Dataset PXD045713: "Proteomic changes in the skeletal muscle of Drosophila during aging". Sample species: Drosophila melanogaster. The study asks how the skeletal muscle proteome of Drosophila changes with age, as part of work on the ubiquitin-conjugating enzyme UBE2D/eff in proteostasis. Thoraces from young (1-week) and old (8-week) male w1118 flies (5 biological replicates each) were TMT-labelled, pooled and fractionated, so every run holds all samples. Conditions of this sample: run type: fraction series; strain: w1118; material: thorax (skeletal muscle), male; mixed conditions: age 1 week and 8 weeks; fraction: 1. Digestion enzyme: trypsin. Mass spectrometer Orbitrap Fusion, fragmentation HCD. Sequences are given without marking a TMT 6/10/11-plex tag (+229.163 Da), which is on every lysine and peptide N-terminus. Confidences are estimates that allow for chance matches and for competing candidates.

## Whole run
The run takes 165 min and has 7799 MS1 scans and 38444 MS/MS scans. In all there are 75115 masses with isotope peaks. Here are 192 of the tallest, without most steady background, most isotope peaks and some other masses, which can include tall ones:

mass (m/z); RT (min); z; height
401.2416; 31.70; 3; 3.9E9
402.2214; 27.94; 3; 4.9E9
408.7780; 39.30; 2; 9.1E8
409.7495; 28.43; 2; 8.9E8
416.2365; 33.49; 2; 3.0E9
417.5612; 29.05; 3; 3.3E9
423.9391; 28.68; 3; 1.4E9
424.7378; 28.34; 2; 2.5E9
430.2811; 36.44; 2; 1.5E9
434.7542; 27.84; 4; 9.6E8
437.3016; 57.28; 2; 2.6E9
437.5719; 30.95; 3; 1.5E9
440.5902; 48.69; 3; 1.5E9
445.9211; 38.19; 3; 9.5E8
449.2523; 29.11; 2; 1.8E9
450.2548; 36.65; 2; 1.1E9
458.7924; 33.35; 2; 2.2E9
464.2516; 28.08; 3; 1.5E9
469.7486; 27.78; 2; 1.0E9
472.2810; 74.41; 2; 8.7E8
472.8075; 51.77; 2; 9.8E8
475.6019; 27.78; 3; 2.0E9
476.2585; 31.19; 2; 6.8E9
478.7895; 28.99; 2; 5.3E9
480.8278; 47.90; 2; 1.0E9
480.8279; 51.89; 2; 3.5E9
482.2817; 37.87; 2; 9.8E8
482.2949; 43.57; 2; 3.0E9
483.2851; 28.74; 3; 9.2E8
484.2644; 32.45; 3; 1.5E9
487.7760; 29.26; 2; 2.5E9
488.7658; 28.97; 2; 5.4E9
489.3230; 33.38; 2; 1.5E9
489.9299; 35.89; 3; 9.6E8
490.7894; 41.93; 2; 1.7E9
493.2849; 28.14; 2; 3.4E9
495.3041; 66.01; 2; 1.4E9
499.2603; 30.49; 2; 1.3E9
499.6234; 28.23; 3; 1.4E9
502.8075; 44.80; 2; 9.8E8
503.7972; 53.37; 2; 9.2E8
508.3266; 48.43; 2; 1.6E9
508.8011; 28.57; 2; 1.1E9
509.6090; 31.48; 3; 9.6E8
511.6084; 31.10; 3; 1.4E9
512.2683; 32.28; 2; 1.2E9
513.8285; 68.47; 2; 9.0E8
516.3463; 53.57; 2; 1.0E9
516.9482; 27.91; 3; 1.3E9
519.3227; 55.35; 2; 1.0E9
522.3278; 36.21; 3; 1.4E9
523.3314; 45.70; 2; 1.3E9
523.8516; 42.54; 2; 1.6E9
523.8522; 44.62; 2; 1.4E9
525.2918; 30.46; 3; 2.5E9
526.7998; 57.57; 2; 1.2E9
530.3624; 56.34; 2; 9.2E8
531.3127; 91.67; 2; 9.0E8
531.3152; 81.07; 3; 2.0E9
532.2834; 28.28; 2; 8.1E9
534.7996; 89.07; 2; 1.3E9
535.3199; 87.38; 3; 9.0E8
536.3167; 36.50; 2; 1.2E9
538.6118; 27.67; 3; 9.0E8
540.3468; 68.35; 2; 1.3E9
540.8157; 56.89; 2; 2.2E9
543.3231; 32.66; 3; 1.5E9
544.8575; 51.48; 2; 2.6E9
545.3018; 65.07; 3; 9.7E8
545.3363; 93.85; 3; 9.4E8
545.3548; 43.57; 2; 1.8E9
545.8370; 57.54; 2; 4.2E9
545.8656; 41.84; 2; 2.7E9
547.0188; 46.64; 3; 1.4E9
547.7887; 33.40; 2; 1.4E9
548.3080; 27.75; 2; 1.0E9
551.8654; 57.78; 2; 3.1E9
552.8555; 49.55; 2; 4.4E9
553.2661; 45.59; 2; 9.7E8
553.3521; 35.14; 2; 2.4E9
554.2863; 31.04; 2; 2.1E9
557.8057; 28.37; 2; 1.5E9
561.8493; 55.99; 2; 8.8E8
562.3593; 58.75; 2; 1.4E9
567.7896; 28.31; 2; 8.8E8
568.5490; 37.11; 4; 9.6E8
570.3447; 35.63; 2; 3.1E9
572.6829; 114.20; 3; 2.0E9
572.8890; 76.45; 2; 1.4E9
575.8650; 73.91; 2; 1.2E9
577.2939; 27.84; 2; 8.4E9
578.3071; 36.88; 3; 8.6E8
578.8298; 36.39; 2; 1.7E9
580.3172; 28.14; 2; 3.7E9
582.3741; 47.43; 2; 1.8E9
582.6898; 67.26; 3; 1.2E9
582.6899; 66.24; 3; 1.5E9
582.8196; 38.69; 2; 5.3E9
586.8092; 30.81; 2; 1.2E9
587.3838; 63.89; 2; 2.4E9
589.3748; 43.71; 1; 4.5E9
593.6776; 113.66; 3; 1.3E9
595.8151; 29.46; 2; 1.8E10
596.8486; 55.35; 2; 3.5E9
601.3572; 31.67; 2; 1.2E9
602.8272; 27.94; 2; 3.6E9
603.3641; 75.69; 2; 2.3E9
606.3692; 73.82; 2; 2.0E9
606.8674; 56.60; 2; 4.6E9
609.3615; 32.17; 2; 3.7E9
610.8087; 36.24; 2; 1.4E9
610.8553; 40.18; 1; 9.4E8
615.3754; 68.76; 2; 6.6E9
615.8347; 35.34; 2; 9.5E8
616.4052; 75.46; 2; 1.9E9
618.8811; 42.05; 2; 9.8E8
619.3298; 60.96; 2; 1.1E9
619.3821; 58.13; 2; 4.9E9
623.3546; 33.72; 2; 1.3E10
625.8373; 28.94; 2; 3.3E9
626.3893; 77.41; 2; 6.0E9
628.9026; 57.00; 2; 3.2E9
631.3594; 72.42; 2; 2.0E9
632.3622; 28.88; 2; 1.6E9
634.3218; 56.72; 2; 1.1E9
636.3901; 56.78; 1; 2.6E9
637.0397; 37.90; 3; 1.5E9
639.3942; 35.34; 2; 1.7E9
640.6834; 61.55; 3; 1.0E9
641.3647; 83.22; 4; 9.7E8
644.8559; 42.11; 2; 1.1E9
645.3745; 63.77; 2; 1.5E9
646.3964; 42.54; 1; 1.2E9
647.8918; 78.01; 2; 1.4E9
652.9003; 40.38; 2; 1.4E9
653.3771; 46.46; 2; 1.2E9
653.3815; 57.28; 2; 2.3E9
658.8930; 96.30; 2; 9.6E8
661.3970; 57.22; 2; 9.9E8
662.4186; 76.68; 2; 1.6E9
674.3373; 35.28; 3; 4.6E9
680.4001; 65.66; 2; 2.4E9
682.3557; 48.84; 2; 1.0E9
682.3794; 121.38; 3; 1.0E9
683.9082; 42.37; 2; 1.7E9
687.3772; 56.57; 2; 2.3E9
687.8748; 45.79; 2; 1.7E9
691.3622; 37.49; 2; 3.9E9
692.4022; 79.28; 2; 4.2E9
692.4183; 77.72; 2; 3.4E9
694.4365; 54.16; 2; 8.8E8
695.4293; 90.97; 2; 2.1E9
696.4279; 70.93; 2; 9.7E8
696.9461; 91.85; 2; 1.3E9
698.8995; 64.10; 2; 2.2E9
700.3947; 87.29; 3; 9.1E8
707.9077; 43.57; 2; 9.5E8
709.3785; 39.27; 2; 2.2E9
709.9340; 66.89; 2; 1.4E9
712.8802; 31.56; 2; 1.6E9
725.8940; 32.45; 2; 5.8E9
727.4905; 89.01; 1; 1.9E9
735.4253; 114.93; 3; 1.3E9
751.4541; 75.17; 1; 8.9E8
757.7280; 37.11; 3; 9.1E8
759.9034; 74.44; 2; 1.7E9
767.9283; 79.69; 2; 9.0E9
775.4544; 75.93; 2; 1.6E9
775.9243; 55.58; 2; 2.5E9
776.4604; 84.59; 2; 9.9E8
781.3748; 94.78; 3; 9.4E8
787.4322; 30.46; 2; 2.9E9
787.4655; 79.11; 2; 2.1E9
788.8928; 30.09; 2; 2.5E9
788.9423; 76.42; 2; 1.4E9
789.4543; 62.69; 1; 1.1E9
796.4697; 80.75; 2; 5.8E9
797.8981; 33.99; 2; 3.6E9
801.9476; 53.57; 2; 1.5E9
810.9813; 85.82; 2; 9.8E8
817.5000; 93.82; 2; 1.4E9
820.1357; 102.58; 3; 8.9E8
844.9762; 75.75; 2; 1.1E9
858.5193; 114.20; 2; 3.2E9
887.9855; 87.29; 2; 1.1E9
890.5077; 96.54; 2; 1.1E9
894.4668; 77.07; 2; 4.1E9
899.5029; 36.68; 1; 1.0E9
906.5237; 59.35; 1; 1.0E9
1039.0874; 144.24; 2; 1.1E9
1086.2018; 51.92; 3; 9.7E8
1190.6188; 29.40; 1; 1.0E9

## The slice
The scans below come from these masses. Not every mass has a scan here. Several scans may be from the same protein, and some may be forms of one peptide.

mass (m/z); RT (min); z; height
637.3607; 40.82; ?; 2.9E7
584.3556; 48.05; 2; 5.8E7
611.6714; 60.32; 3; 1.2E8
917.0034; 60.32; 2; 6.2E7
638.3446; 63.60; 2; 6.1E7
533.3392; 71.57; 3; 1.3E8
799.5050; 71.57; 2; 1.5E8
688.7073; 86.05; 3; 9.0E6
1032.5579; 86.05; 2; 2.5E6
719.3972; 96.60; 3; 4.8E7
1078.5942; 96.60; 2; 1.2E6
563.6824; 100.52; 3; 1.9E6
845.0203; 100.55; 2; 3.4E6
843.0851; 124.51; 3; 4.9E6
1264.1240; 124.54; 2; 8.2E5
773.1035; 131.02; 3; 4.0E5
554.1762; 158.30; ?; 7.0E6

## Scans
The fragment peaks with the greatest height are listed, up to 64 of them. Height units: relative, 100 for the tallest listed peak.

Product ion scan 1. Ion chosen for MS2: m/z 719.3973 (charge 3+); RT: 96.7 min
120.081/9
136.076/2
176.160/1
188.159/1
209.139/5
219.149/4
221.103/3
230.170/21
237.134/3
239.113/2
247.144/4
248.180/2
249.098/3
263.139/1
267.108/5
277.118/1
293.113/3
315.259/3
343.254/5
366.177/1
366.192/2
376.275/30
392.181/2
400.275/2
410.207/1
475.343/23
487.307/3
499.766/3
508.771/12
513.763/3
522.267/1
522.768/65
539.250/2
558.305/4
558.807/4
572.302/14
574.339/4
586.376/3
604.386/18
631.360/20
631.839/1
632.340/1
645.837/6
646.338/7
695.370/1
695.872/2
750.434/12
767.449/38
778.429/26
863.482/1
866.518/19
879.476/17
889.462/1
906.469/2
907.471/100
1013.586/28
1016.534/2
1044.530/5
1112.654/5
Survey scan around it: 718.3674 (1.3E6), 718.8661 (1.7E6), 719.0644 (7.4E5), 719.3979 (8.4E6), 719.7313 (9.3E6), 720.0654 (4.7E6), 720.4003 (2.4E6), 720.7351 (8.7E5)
Ions assigned: [(120.08, "imm. F"), (136.08, "imm. Y"), (209.14, "int(HV-CO)"), (219.15, "int(VF-CO)"), (230.17, "tag ion"), (237.13, "int(HV)"), (239.11, "int(EH-CO)"), (247.14, "int(VF)"), (249.10, "int(EH-H2O)"), (263.14, "int(VY)"), (267.11, "int(EH)"), (277.12, "int(FE)"), (293.11, "int(YE)"), (315.26, "a1"), (343.25, "b1"), (366.18, "int(EHV)"), (376.28, "y1"), (392.18, "int(VYE)"), (400.28, "b2"), (410.21, "int(FVY)"), (475.34, "y2"), (487.31, "b3"), (513.76, "b8-H2O^2"), (522.77, "b8^2"), (539.25, "int(FVYE)"), (572.30, "b9^2"), (574.34, "b4"), (586.38, "y3-H2O"), (604.39, "y3"), (631.36, "b5"), (645.84, "b10^2"), (646.34, "b10^2 M+1"), (695.37, "b11^2"), (695.87, "b11^2 M+1"), (750.43, "a6"), (767.45, "y4"), (778.43, "b6"), (866.52, "y5"), (879.48, "a7"), (889.46, "b7-H2O"), (907.47, "b7"), (1013.59, "y6"), (1016.53, "a8"), (1044.53, "b8"), (1112.65, "y7")]
Plausible peptides:
#1 IGSSGFEHVFVYEVK	0.99
Protein: Endoribonuclease Arlr (Arlr, Q9VZ49)

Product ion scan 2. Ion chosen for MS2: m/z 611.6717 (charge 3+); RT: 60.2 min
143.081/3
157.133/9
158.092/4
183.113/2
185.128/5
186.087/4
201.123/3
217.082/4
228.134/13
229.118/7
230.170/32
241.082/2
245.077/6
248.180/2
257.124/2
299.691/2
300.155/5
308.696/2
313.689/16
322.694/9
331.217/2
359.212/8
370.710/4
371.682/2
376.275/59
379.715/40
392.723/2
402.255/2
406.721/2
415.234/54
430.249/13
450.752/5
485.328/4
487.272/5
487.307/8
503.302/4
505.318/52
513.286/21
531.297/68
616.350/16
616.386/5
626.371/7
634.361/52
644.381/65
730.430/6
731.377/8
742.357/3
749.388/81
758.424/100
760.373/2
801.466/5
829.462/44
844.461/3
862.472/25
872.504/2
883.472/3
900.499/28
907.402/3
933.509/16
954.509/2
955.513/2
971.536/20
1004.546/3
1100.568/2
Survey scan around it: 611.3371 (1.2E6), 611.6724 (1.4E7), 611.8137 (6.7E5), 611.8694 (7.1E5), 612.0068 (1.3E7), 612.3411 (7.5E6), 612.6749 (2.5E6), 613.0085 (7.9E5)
Ions assigned: [(143.08, "int(AA)"), (157.13, "int(AL-CO)"), (158.09, "int(NA-CO)"), (185.13, "int(AL)"), (186.09, "int(NA)"), (201.12, "int(LD-CO)"), (217.08, "int(DE-CO)"), (228.13, "int(LN)"), (229.12, "int(LD)"), (230.17, "tag ion"), (245.08, "int(DE)"), (257.12, "int(NAA)"), (300.16, "int(ALD)"), (331.22, "a1"), (359.21, "b1"), (376.28, "y1"), (402.26, "a2"), (430.25, "b2"), (487.31, "y2-H2O"), (503.30, "a3"), (505.32, "y2"), (513.29, "b3-H2O"), (531.30, "b3"), (616.35, "y3-H2O"), (616.39, "a4"), (626.37, "b4-H2O"), (634.36, "y3"), (644.38, "b4"), (730.43, "a5"), (731.38, "y4-H2O"), (749.39, "y4"), (758.42, "b5"), (801.47, "a6"), (829.46, "b6"), (844.46, "y5-H2O"), (862.47, "y5"), (872.50, "a7"), (883.47, "b7-NH3"), (900.50, "b7"), (933.51, "y6"), (954.51, "b8-NH3"), (955.51, "b8-NH3 M+1"), (971.54, "b8"), (1004.55, "y7")]
Plausible peptides:
#1 EATLNAAALDEEK	0.99
Protein: LD11952p (CG7675-RB, D0IQ98)

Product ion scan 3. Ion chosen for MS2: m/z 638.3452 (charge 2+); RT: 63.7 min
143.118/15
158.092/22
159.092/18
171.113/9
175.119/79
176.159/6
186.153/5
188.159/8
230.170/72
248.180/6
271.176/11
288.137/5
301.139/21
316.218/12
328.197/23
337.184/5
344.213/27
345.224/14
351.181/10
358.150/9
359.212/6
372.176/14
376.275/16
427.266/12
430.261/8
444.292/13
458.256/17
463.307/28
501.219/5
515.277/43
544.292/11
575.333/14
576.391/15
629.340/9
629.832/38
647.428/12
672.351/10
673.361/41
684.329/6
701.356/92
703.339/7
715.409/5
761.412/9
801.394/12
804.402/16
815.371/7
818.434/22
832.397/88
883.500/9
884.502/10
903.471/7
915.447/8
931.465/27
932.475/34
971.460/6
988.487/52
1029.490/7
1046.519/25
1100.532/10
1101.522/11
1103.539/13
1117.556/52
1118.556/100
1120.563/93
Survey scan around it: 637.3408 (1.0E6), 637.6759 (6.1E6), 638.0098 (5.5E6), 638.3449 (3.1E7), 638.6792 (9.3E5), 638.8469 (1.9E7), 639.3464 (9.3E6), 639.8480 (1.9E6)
Ions assigned: [(143.12, "int(GI-CO)"), (158.09, "y1-NH3"), (159.09, "imm. W"), (171.11, "int(GI)"), (175.12, "y1"), (230.17, "tag ion"), (271.18, "y2-NH3"), (288.14, "int(MVG)"), (316.22, "a1"), (328.20, "y3-NH3"), (344.21, "b1"), (345.22, "y3"), (358.15, "int(NGW)"), (427.27, "y4-NH3"), (430.26, "a2"), (444.29, "y4"), (458.26, "b2"), (515.28, "b3"), (575.33, "y5"), (629.34, "parent-H2O^2"), (629.83, "parent-NH3^2"), (673.36, "a4"), (684.33, "b4-NH3"), (701.36, "b4"), (761.41, "y6"), (804.40, "a5"), (815.37, "b5-NH3"), (818.43, "y7"), (832.40, "b5"), (903.47, "a6"), (915.45, "y8-NH3"), (931.47, "b6"), (932.48, "y8"), (971.46, "b7-NH3"), (988.49, "b7")]
Plausible peptides:
#1 NNGWMVGIR	0.99
Protein: LD37516p (Dmel\CG11771, Q9VC06)
Likely interfering peptide: EANQEINPALENLAR (3+), giving b3 544.29, b4 672.35, y6 715.41, b5 801.39, y8 883.50

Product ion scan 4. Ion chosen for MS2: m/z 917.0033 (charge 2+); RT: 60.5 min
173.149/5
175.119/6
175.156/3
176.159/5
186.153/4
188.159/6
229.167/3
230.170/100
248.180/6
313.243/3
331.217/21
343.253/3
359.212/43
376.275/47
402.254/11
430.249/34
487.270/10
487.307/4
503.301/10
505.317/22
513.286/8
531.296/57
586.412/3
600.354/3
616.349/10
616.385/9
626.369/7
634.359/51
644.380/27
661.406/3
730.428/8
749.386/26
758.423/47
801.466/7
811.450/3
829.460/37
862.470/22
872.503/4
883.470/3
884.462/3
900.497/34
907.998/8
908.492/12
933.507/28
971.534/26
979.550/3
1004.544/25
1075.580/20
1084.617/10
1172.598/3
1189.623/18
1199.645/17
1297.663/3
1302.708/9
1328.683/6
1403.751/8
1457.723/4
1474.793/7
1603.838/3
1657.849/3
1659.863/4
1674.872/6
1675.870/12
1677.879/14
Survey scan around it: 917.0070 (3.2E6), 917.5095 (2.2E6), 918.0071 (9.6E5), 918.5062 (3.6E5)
The same neutral mass as scan 2, in a different charge state and at about the same time. The peaks in common include scan 2's b8, y1, y2, y3, y4, y5, y6 and y7.
Ions assigned: [(230.17, "tag ion"), (331.22, "a1"), (359.21, "b1"), (376.28, "y1"), (402.25, "a2"), (430.25, "b2"), (487.31, "y2-H2O"), (503.30, "a3"), (505.32, "y2"), (513.29, "b3-H2O"), (531.30, "b3"), (616.35, "y3-H2O"), (616.39, "a4"), (626.37, "b4-H2O"), (634.36, "y3"), (644.38, "b4"), (730.43, "a5"), (749.39, "y4"), (758.42, "b5"), (801.47, "a6"), (811.45, "b6-H2O"), (829.46, "b6"), (862.47, "y5"), (872.50, "a7"), (883.47, "b7-NH3"), (900.50, "b7"), (908.00, "parent-H2O^2"), (908.49, "parent-NH3^2"), (933.51, "y6"), (971.53, "b8"), (1004.54, "y7"), (1075.58, "y8"), (1084.62, "b9"), (1172.60, "y9-NH3"), (1189.62, "y9"), (1199.65, "b10"), (1302.71, "y10"), (1328.68, "b11"), (1403.75, "y11"), (1457.72, "b12"), (1474.79, "y12")]
Plausible peptides:
#1 EATLNAAALDEEK	0.99
Protein: LD11952p (CG7675-RB, D0IQ98)

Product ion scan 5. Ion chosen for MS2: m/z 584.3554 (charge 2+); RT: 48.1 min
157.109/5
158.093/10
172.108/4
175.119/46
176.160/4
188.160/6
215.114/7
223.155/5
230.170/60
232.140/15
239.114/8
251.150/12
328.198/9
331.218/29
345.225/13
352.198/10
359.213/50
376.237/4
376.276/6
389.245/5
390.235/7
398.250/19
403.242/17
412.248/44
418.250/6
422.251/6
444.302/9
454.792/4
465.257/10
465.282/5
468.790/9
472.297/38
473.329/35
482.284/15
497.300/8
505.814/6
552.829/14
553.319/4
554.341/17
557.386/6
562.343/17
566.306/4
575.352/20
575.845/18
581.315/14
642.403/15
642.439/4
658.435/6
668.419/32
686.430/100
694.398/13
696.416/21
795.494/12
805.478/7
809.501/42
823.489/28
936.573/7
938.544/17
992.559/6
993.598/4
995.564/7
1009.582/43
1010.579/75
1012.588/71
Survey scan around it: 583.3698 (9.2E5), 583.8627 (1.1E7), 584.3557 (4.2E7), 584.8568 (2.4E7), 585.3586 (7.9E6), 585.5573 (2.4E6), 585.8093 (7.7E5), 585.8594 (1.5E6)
Ions assigned: [(157.11, "y1-H2O"), (158.09, "y1-NH3"), (175.12, "y1"), (215.11, "y2-NH3"), (223.16, "int(HL-CO)"), (230.17, "tag ion"), (232.14, "y2"), (239.11, "int(TH)"), (251.15, "int(HL)"), (328.20, "y3-NH3"), (331.22, "a1"), (345.23, "y3"), (352.20, "int(LTH)"), (359.21, "b1"), (403.24, "b5-H2O^2"), (412.25, "b5^2"), (444.30, "a2"), (465.26, "y4-NH3"), (465.28, "int(LLTH)"), (468.79, "b6^2"), (472.30, "b2"), (482.28, "y4"), (497.30, "b7^2"), (557.39, "a3"), (566.31, "y5-NH3"), (575.35, "parent-H2O^2"), (575.85, "parent-NH3^2"), (658.44, "a4"), (668.42, "b4-H2O"), (686.43, "b4"), (696.42, "y6"), (795.49, "a5"), (805.48, "b5-H2O"), (809.50, "y7"), (823.49, "b5"), (936.57, "b6"), (993.60, "b7")]
Plausible peptides:
#1 ELLTHLGR	0.98
Protein: LD37516p (Dmel\CG11771, Q9VC06)

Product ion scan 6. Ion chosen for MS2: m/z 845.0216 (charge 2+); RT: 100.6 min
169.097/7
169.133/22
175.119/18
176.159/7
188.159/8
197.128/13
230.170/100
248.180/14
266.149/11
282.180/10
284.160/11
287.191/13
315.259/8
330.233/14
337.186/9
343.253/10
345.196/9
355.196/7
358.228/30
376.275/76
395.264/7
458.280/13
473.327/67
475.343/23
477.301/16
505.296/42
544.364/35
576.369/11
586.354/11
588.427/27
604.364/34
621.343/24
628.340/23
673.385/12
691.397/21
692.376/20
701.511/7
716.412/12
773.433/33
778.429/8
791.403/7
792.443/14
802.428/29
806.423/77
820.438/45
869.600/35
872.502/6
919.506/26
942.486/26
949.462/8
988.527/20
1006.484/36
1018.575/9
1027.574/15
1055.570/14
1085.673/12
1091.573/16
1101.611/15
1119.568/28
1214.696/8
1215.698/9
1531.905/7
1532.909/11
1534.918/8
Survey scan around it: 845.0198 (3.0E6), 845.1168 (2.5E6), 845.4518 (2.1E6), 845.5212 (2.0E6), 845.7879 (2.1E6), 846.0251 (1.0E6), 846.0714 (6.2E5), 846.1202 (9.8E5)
Ions assigned: [(230.17, "tag ion"), (282.18, "int(PAI)"), (287.19, "b1"), (330.23, "a2"), (358.23, "b2"), (376.28, "y1"), (395.26, "int(PAIL)"), (475.34, "y2"), (477.30, "a3"), (505.30, "b3"), (576.37, "a4"), (586.35, "b4-H2O"), (588.43, "y3"), (604.36, "b4"), (673.39, "b5-H2O"), (691.40, "b5"), (701.51, "y4"), (792.44, "a6"), (802.43, "b6-H2O"), (820.44, "b6"), (869.60, "y6"), (988.53, "b8"), (1085.67, "y8"), (1101.61, "b9"), (1214.70, "b10"), (1215.70, "b10 M+1")]
Plausible peptides:
#1 GAFVSEPAILVK	0.99
Protein: Kinesin heavy chain 73, isoform E (Khc-73, A0A0B4KFR5)
Likely interfering peptide: IGWSEM(+15.99)GIPVSASTVGGDAPK (3+), giving y2 473.33, y3 544.36, y5 716.41, y6 773.43, y7 872.50, b6 949.46, b7 1006.48, b8 1119.57

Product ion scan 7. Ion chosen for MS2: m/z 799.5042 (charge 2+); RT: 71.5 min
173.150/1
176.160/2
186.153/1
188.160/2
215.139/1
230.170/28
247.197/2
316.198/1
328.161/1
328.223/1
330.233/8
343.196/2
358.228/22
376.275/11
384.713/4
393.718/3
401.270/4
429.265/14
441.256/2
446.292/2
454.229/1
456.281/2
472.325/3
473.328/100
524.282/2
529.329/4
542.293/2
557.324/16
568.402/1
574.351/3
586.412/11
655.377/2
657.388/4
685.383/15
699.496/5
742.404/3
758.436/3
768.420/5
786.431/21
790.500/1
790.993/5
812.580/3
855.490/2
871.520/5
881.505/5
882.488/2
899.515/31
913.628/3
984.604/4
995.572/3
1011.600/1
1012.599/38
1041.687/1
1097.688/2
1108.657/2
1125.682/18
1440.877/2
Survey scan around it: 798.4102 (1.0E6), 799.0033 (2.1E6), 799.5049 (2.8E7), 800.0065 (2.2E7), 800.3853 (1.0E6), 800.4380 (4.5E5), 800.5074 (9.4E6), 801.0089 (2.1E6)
Ions assigned: [(215.14, "int(TL)"), (230.17, "tag ion"), (328.16, "int(AQQ)"), (328.22, "int(TLL)"), (330.23, "a1"), (343.20, "int(QTL)"), (358.23, "b1"), (376.28, "y1"), (401.27, "a2"), (429.27, "b2"), (456.28, "int(QTLL)"), (473.33, "y2"), (529.33, "a3"), (557.32, "b3"), (568.40, "y3-H2O"), (586.41, "y3"), (657.39, "a4"), (685.38, "b4"), (699.50, "y4"), (758.44, "a5"), (768.42, "b5-H2O"), (786.43, "b5"), (790.50, "parent-H2O^2"), (790.99, "parent-NH3^2"), (812.58, "y5"), (871.52, "a6"), (881.51, "b6-H2O"), (882.49, "b6-NH3"), (899.52, "b6"), (913.63, "y6"), (984.60, "a7"), (995.57, "b7-NH3"), (1012.60, "b7"), (1041.69, "y7"), (1097.69, "a8"), (1108.66, "b8-NH3"), (1125.68, "b8")]
Plausible peptides:
#1 QAQQTLLIPK	0.99
Protein: Uncharacterized protein, isoform A (Dmel\CG17127, Q9VKQ2)

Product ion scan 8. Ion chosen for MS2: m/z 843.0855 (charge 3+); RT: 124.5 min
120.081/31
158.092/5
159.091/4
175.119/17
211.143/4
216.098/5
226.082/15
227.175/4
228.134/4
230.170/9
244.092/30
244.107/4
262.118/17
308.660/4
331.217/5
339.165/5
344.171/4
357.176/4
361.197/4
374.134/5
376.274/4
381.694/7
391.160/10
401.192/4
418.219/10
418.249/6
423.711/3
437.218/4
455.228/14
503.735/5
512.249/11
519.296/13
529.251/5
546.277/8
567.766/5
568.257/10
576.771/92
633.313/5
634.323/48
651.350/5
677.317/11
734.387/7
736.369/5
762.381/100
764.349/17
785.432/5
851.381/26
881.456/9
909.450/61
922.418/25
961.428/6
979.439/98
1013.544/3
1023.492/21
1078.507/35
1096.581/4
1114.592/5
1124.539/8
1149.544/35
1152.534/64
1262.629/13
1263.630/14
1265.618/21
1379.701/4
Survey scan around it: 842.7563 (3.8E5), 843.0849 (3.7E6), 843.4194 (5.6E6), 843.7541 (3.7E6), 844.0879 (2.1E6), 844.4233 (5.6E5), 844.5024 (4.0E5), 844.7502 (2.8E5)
Ions assigned: [(120.08, "imm. F"), (158.09, "y1-NH3"), (159.09, "imm. W"), (175.12, "y1"), (216.10, "int(GAS)"), (227.18, "int(LL)"), (228.13, "int(AVG)"), (230.17, "tag ion"), (244.09, "int(DQ)"), (244.11, "int(GW)"), (262.12, "int(FN)"), (331.22, "b1"), (339.17, "y5^2"), (344.17, "y2-NH3"), (357.18, "int(NEL)"), (361.20, "y2"), (391.16, "int(DQF)"), (401.19, "y3-NH3"), (418.22, "y3"), (418.25, "b2"), (519.30, "b3"), (529.25, "y4-NH3"), (546.28, "y4"), (634.32, "b4"), (677.32, "y5"), (734.39, "a5"), (762.38, "b5"), (764.35, "y6"), (851.38, "y7"), (881.46, "a6"), (909.45, "b6"), (922.42, "y8"), (961.43, "y9-H2O"), (979.44, "y9"), (1023.49, "b7"), (1078.51, "y10"), (1124.54, "a8"), (1149.54, "y11"), (1152.53, "b8"), (1262.63, "y12"), (1263.63, "y12 M+1"), (1265.62, "b9")]
Plausible peptides:
#1 TSTDQFNELLAVGASSMQGWR	0.99
Protein: Probable protein phosphatase CG10417 (CG10417, Q7K4Q5)

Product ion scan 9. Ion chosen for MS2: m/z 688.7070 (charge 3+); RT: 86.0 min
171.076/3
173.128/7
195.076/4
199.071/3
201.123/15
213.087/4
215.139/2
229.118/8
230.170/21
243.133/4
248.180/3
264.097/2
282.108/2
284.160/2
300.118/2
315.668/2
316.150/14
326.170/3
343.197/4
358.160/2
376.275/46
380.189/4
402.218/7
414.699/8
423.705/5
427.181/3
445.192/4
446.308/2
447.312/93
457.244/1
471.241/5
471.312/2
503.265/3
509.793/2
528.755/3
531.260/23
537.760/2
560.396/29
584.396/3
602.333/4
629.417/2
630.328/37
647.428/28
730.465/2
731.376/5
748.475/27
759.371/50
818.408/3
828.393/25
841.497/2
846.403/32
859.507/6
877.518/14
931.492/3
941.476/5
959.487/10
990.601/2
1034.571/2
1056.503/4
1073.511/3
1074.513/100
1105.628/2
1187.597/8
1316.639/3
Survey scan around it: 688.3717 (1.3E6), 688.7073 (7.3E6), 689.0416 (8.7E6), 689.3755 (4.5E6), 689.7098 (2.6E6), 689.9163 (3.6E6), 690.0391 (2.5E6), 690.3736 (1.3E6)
Ions assigned: [(173.13, "int(SL-CO)"), (201.12, "int(SL)"), (215.14, "int(IE-CO)"), (229.12, "int(EV)"), (230.17, "tag ion"), (243.13, "int(IE)"), (316.15, "int(VES)"), (358.16, "int(EVE)"), (376.28, "y1"), (402.22, "b2"), (445.19, "int(EVES)"), (447.31, "y2"), (471.24, "int(LDIE)"), (503.27, "a3"), (531.26, "b3"), (560.40, "y3"), (602.33, "a4"), (629.42, "y4-H2O"), (630.33, "b4"), (647.43, "y4"), (730.47, "y5-H2O"), (731.38, "a5"), (748.48, "y5"), (759.37, "b5"), (818.41, "a6"), (828.39, "b6-H2O"), (846.40, "b6"), (859.51, "y6-H2O"), (877.52, "y6"), (931.49, "a7"), (941.48, "b7-H2O"), (959.49, "b7"), (990.60, "y7"), (1056.50, "b8-H2O"), (1074.51, "b8"), (1105.63, "y8"), (1187.60, "b9"), (1316.64, "b10")]
Plausible peptides:
#1 GDEVESLDIETSLAK	0.99
Protein: Restin homolog (CLIP-190, Q9VJE5)

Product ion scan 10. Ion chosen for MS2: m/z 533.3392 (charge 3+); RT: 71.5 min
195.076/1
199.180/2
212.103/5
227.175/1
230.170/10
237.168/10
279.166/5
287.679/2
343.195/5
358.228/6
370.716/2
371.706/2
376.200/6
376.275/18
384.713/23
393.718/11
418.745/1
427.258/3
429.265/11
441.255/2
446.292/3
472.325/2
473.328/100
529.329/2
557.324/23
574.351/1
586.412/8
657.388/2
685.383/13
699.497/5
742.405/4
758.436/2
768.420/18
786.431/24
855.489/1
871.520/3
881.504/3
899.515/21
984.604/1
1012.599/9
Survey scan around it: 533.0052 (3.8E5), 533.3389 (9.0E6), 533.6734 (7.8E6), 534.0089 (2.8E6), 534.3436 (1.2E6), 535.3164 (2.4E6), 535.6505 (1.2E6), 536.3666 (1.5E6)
The same neutral mass as scan 7, in a different charge state and at about the same time. Recurring here: that scan's b4, b5, b6, b7, y1, y2, y3 and y4.
Ions assigned: [(199.18, "int(LL-CO)"), (227.18, "int(LL)"), (230.17, "tag ion"), (237.17, "y2^2"), (343.20, "int(QTL)"), (358.23, "b1"), (376.28, "y1"), (429.27, "b2"), (473.33, "y2"), (529.33, "a3"), (557.32, "b3"), (586.41, "y3"), (657.39, "a4"), (685.38, "b4"), (699.50, "y4"), (758.44, "a5"), (768.42, "b5-H2O"), (786.43, "b5"), (871.52, "a6"), (881.50, "b6-H2O"), (899.52, "b6"), (984.60, "a7"), (1012.60, "b7")]
Plausible peptides:
#1 QAQQTLLIPK	0.99
Protein: Uncharacterized protein, isoform A (Dmel\CG17127, Q9VKQ2)

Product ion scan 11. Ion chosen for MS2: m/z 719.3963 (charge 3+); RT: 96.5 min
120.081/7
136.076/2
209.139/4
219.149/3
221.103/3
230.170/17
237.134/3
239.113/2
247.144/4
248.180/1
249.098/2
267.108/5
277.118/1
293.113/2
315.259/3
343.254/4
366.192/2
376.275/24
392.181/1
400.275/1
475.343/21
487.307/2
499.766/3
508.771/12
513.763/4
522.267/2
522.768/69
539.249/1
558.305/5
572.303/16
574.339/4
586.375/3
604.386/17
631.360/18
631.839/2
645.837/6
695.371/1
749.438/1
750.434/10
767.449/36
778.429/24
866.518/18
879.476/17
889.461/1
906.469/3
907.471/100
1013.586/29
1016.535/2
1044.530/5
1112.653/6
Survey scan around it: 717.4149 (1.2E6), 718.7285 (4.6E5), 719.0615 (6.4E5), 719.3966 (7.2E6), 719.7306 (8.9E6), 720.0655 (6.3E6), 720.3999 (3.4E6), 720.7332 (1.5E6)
Same precursor as scan 1 and at about the same time. The peaks in common include that scan's b11^2, y1, y2, y3, y4, y5, y6 and y7.
Ions assigned: [(120.08, "imm. F"), (136.08, "imm. Y"), (209.14, "int(HV-CO)"), (219.15, "int(VF-CO)"), (230.17, "tag ion"), (237.13, "int(HV)"), (239.11, "int(EH-CO)"), (247.14, "int(VF)"), (249.10, "int(EH-H2O)"), (267.11, "int(EH)"), (277.12, "int(FE)"), (293.11, "int(YE)"), (315.26, "a1"), (343.25, "b1"), (376.28, "y1"), (392.18, "int(VYE)"), (400.28, "b2"), (475.34, "y2"), (487.31, "b3"), (513.76, "b8-H2O^2"), (522.77, "b8^2"), (539.25, "int(FVYE)"), (572.30, "b9^2"), (574.34, "b4"), (586.38, "y3-H2O"), (604.39, "y3"), (631.36, "b5"), (645.84, "b10^2"), (695.37, "b11^2"), (749.44, "y4-H2O"), (750.43, "a6"), (767.45, "y4"), (778.43, "b6"), (866.52, "y5"), (879.48, "a7"), (889.46, "b7-H2O"), (907.47, "b7"), (1013.59, "y6"), (1016.54, "a8"), (1044.53, "b8"), (1112.65, "y7")]
Plausible peptides:
#1 IGSSGFEHVFVYEVK	0.99
Protein: Endoribonuclease Arlr (Arlr, Q9VZ49)

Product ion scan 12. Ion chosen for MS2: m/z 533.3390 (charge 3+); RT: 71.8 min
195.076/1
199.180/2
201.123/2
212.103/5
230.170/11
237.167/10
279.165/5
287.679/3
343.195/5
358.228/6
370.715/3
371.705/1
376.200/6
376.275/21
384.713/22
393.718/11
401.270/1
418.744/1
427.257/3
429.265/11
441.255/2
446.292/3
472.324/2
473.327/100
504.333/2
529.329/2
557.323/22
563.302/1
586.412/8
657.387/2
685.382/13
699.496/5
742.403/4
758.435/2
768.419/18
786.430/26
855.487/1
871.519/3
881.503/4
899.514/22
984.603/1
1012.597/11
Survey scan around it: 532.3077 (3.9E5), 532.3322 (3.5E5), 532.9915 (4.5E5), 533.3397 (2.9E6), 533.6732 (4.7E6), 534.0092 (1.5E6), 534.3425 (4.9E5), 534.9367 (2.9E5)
The same precursor as scan 10 and at about the same time. Shared peaks include that scan's b5, b6, b7, y1, y2, y2^2, y3 and y4.
Ions assigned: [(230.17, "tag ion"), (237.17, "y2^2"), (343.20, "int(QTL)"), (358.23, "b1"), (376.28, "y1"), (401.27, "a2"), (429.27, "b2"), (473.33, "y2"), (529.33, "a3"), (557.32, "b3"), (586.41, "y3"), (657.39, "a4"), (685.38, "b4"), (699.50, "y4"), (758.44, "a5"), (768.42, "b5-H2O"), (786.43, "b5"), (871.52, "a6"), (881.50, "b6-H2O"), (899.51, "b6"), (984.60, "a7"), (1012.60, "b7")]
Plausible peptides:
#1 QAQQTLLIPK	0.99
Protein: Uncharacterized protein, isoform A (Dmel\CG17127, Q9VKQ2)

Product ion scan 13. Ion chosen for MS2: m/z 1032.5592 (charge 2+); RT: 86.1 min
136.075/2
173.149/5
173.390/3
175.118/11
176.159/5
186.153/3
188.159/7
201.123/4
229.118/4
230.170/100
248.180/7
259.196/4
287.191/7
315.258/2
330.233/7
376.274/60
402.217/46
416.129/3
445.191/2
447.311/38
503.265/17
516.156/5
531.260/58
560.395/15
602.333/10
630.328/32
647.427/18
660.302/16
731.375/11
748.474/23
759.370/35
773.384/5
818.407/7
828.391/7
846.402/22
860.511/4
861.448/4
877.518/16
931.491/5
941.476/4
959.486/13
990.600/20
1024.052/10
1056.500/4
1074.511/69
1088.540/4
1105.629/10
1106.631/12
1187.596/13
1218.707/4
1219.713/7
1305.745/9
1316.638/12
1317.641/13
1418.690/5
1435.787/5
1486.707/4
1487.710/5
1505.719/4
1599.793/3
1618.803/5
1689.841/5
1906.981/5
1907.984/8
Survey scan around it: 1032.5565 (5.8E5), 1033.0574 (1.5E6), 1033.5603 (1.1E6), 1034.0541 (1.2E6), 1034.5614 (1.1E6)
Same neutral mass as scan 9, in a different charge state and at about the same time. Recurring here: scan 9's y1, y2, y3, y4, y5, y6, y7 and y8.
Ions assigned: [(201.12, "int(SL)"), (229.12, "int(EV)"), (230.17, "tag ion"), (259.20, "a1"), (287.19, "b1"), (376.27, "y1"), (402.22, "b2"), (445.19, "int(EVES)"), (447.31, "y2"), (503.27, "a3"), (531.26, "b3"), (560.40, "y3"), (602.33, "a4"), (630.33, "b4"), (647.43, "y4"), (731.38, "a5"), (748.47, "y5"), (759.37, "b5"), (818.41, "a6"), (828.39, "b6-H2O"), (846.40, "b6"), (877.52, "y6"), (931.49, "a7"), (941.48, "b7-H2O"), (959.49, "b7"), (990.60, "y7"), (1024.05, "parent-NH3^2"), (1056.50, "b8-H2O"), (1074.51, "b8"), (1105.63, "y8"), (1106.63, "y8 M+1"), (1187.60, "b9"), (1218.71, "y9"), (1305.75, "y10"), (1316.64, "b10"), (1317.64, "b10 M+1"), (1486.71, "b12-H2O"), (1487.71, "b12-H2O M+1"), (1599.79, "b13-H2O")]
Plausible peptides:
#1 GDEVESLDIETSLAK	0.99
Protein: Restin homolog (CLIP-190, Q9VJE5)

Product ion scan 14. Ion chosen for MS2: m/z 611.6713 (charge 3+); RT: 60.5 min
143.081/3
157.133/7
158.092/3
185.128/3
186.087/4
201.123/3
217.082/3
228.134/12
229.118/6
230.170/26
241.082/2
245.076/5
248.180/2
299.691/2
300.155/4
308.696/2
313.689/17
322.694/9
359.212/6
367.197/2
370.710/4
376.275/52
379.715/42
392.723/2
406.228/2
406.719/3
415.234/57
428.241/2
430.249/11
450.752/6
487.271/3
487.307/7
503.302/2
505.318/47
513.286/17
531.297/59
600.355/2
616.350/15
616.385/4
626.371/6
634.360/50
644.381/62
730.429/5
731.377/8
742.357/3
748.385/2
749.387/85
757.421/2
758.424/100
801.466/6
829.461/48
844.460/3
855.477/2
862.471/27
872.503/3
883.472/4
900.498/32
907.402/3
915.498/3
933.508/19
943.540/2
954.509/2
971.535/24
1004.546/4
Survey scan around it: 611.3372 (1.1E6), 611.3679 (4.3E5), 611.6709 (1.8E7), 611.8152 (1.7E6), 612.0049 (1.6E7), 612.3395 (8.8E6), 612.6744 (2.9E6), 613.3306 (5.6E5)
Same neutral mass as scan 4, in a different charge state and at about the same time. Shared peaks include scan 4's b8, y1, y2, y3, y4, y5, y6 and y7.
Ions assigned: [(143.08, "int(AA)"), (157.13, "int(AL-CO)"), (158.09, "int(NA-CO)"), (185.13, "int(AL)"), (186.09, "int(NA)"), (201.12, "int(LD-CO)"), (217.08, "int(DE-CO)"), (228.13, "int(LN)"), (229.12, "int(LD)"), (230.17, "tag ion"), (245.08, "int(DE)"), (300.16, "int(ALD)"), (359.21, "b1"), (376.28, "y1"), (430.25, "b2"), (487.31, "y2-H2O"), (503.30, "a3"), (505.32, "y2"), (513.29, "b3-H2O"), (531.30, "b3"), (616.35, "y3-H2O"), (616.39, "a4"), (626.37, "b4-H2O"), (634.36, "y3"), (644.38, "b4"), (730.43, "a5"), (731.38, "y4-H2O"), (749.39, "y4"), (758.42, "b5"), (801.47, "a6"), (829.46, "b6"), (844.46, "y5-H2O"), (862.47, "y5"), (872.50, "a7"), (883.47, "b7-NH3"), (900.50, "b7"), (915.50, "y6-H2O"), (933.51, "y6"), (943.54, "a8"), (954.51, "b8-NH3"), (971.54, "b8"), (1004.55, "y7")]
Plausible peptides:
#1 EATLNAAALDEEK	0.99
Protein: LD11952p (CG7675-RB, D0IQ98)

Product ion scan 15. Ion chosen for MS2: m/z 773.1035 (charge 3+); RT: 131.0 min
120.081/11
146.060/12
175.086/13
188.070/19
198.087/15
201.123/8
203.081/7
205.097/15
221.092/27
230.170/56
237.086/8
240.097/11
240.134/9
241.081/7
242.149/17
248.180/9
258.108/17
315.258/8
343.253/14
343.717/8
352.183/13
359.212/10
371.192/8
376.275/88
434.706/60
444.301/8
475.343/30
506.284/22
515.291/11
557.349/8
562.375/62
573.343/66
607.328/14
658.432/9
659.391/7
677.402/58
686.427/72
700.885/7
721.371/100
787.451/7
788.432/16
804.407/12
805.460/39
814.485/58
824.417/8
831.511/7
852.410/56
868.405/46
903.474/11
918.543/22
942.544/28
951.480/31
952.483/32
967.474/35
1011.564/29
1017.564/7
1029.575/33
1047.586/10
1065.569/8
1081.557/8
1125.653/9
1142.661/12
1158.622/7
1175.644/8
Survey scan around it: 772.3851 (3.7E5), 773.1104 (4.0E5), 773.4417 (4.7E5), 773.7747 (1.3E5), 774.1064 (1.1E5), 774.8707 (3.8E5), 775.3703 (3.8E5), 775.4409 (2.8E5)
Ions assigned: [(201.12, "int(SL)"), (230.17, "tag ion"), (240.10, "int(QE-H2O)"), (242.15, "int(IQ)"), (258.11, "int(QE)"), (315.26, "a1"), (343.25, "b1"), (371.19, "int(EIQ)"), (376.28, "y1"), (444.30, "b2"), (475.34, "y2"), (515.29, "y7-H2O^2"), (562.38, "y3"), (573.34, "b3"), (658.43, "a4"), (659.39, "y4-H2O"), (677.40, "y4"), (686.43, "b4"), (787.45, "y5-H2O"), (788.43, "y5-NH3"), (805.46, "y5"), (814.49, "b5"), (918.54, "y6"), (942.54, "b6"), (1011.56, "b7-H2O"), (1029.58, "b7"), (1047.59, "y7"), (1142.66, "b8"), (1158.62, "y8-NH3"), (1175.64, "y8")]
Plausible peptides:
#1 LTEIQQSLQELQDSVK	0.99
Protein: Restin homolog (CLIP-190, Q9VJE5)

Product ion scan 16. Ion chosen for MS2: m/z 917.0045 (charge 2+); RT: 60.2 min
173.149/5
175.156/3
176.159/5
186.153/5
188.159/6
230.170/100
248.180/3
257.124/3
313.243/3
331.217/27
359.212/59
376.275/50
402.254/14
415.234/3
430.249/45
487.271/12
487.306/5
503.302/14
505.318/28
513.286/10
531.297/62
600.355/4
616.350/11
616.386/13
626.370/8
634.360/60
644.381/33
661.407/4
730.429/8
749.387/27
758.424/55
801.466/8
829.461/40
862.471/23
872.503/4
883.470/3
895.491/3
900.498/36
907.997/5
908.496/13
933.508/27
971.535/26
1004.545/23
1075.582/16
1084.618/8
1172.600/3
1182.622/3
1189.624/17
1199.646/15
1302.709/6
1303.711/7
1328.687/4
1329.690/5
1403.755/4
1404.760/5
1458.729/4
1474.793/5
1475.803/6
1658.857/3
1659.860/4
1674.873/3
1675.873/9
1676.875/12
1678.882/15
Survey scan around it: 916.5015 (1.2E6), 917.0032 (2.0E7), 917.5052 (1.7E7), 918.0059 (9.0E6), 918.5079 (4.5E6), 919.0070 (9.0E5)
The same neutral mass as scan 2, at another charge and at about the same time. Shared peaks include that scan's b8, y1, y2, y3, y4, y5, y6 and y7.
Ions assigned: [(230.17, "tag ion"), (257.12, "int(NAA)"), (331.22, "a1"), (359.21, "b1"), (376.28, "y1"), (402.25, "a2"), (430.25, "b2"), (487.31, "y2-H2O"), (503.30, "a3"), (505.32, "y2"), (513.29, "b3-H2O"), (531.30, "b3"), (616.35, "y3-H2O"), (616.39, "a4"), (626.37, "b4-H2O"), (634.36, "y3"), (644.38, "b4"), (730.43, "a5"), (749.39, "y4"), (758.42, "b5"), (801.47, "a6"), (829.46, "b6"), (862.47, "y5"), (872.50, "a7"), (883.47, "b7-NH3"), (900.50, "b7"), (908.00, "parent-H2O^2"), (908.50, "parent-NH3^2"), (933.51, "y6"), (971.54, "b8"), (1004.55, "y7"), (1075.58, "y8"), (1084.62, "b9"), (1172.60, "y9-NH3"), (1182.62, "b10-NH3"), (1189.62, "y9"), (1199.65, "b10"), (1302.71, "y10"), (1303.71, "y10 M+1"), (1328.69, "b11"), (1329.69, "b11 M+1"), (1403.76, "y11"), (1404.76, "y11 M+1"), (1474.79, "y12"), (1475.80, "y12 M+1")]
Plausible peptides:
#1 EATLNAAALDEEK	0.99
Protein: LD11952p (CG7675-RB, D0IQ98)

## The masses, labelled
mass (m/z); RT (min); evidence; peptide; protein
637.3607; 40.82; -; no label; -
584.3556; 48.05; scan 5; ELLTHLGR; LD37516p (Q9VC06)
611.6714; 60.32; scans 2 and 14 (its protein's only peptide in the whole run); EATLNAAALDEEK; LD11952p (D0IQ98) (rests on one peptide)
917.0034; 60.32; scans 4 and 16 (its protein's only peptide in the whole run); EATLNAAALDEEK; LD11952p (D0IQ98) (rests on one peptide)
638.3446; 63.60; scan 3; NNGWMVGIR; LD37516p (Q9VC06)
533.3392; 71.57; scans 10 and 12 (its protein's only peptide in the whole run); QAQQTLLIPK; Uncharacterized protein, isoform A (Q9VKQ2) (rests on one peptide)
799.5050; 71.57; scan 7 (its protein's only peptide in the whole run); QAQQTLLIPK; Uncharacterized protein, isoform A (Q9VKQ2) (rests on one peptide)
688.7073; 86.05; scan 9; GDEVESLDIETSLAK; CLIP-190
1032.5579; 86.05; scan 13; GDEVESLDIETSLAK; CLIP-190
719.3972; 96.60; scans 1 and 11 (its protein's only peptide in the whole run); IGSSGFEHVFVYEVK; Arlr (rests on one peptide)
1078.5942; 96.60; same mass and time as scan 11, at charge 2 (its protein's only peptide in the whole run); IGSSGFEHVFVYEVK; Arlr (rests on one peptide)
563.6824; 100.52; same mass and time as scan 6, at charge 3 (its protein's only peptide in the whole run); GAFVSEPAILVK; Khc-73 (rests on one peptide)
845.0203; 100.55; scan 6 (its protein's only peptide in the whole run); GAFVSEPAILVK; Khc-73 (rests on one peptide)
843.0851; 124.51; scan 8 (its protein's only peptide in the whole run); TSTDQFNELLAVGASSMQGWR; CG10417 (rests on one peptide)
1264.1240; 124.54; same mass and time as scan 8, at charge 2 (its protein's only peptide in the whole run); TSTDQFNELLAVGASSMQGWR; CG10417 (rests on one peptide)
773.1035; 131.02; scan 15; LTEIQQSLQELQDSVK; CLIP-190
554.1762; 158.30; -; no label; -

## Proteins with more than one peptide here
- Scans 3 and 5: 2 peptides of LD37516p (Dmel\CG11771, Q9VC06). These scans cover residues 196-203 and 465-473 of its 730 residues.
- Scans 9, 13 and 15: 2 peptides of Restin homolog (CLIP-190, Q9VJE5). These scans cover residues 1219-1234 and 1558-1572 of its 1690 residues.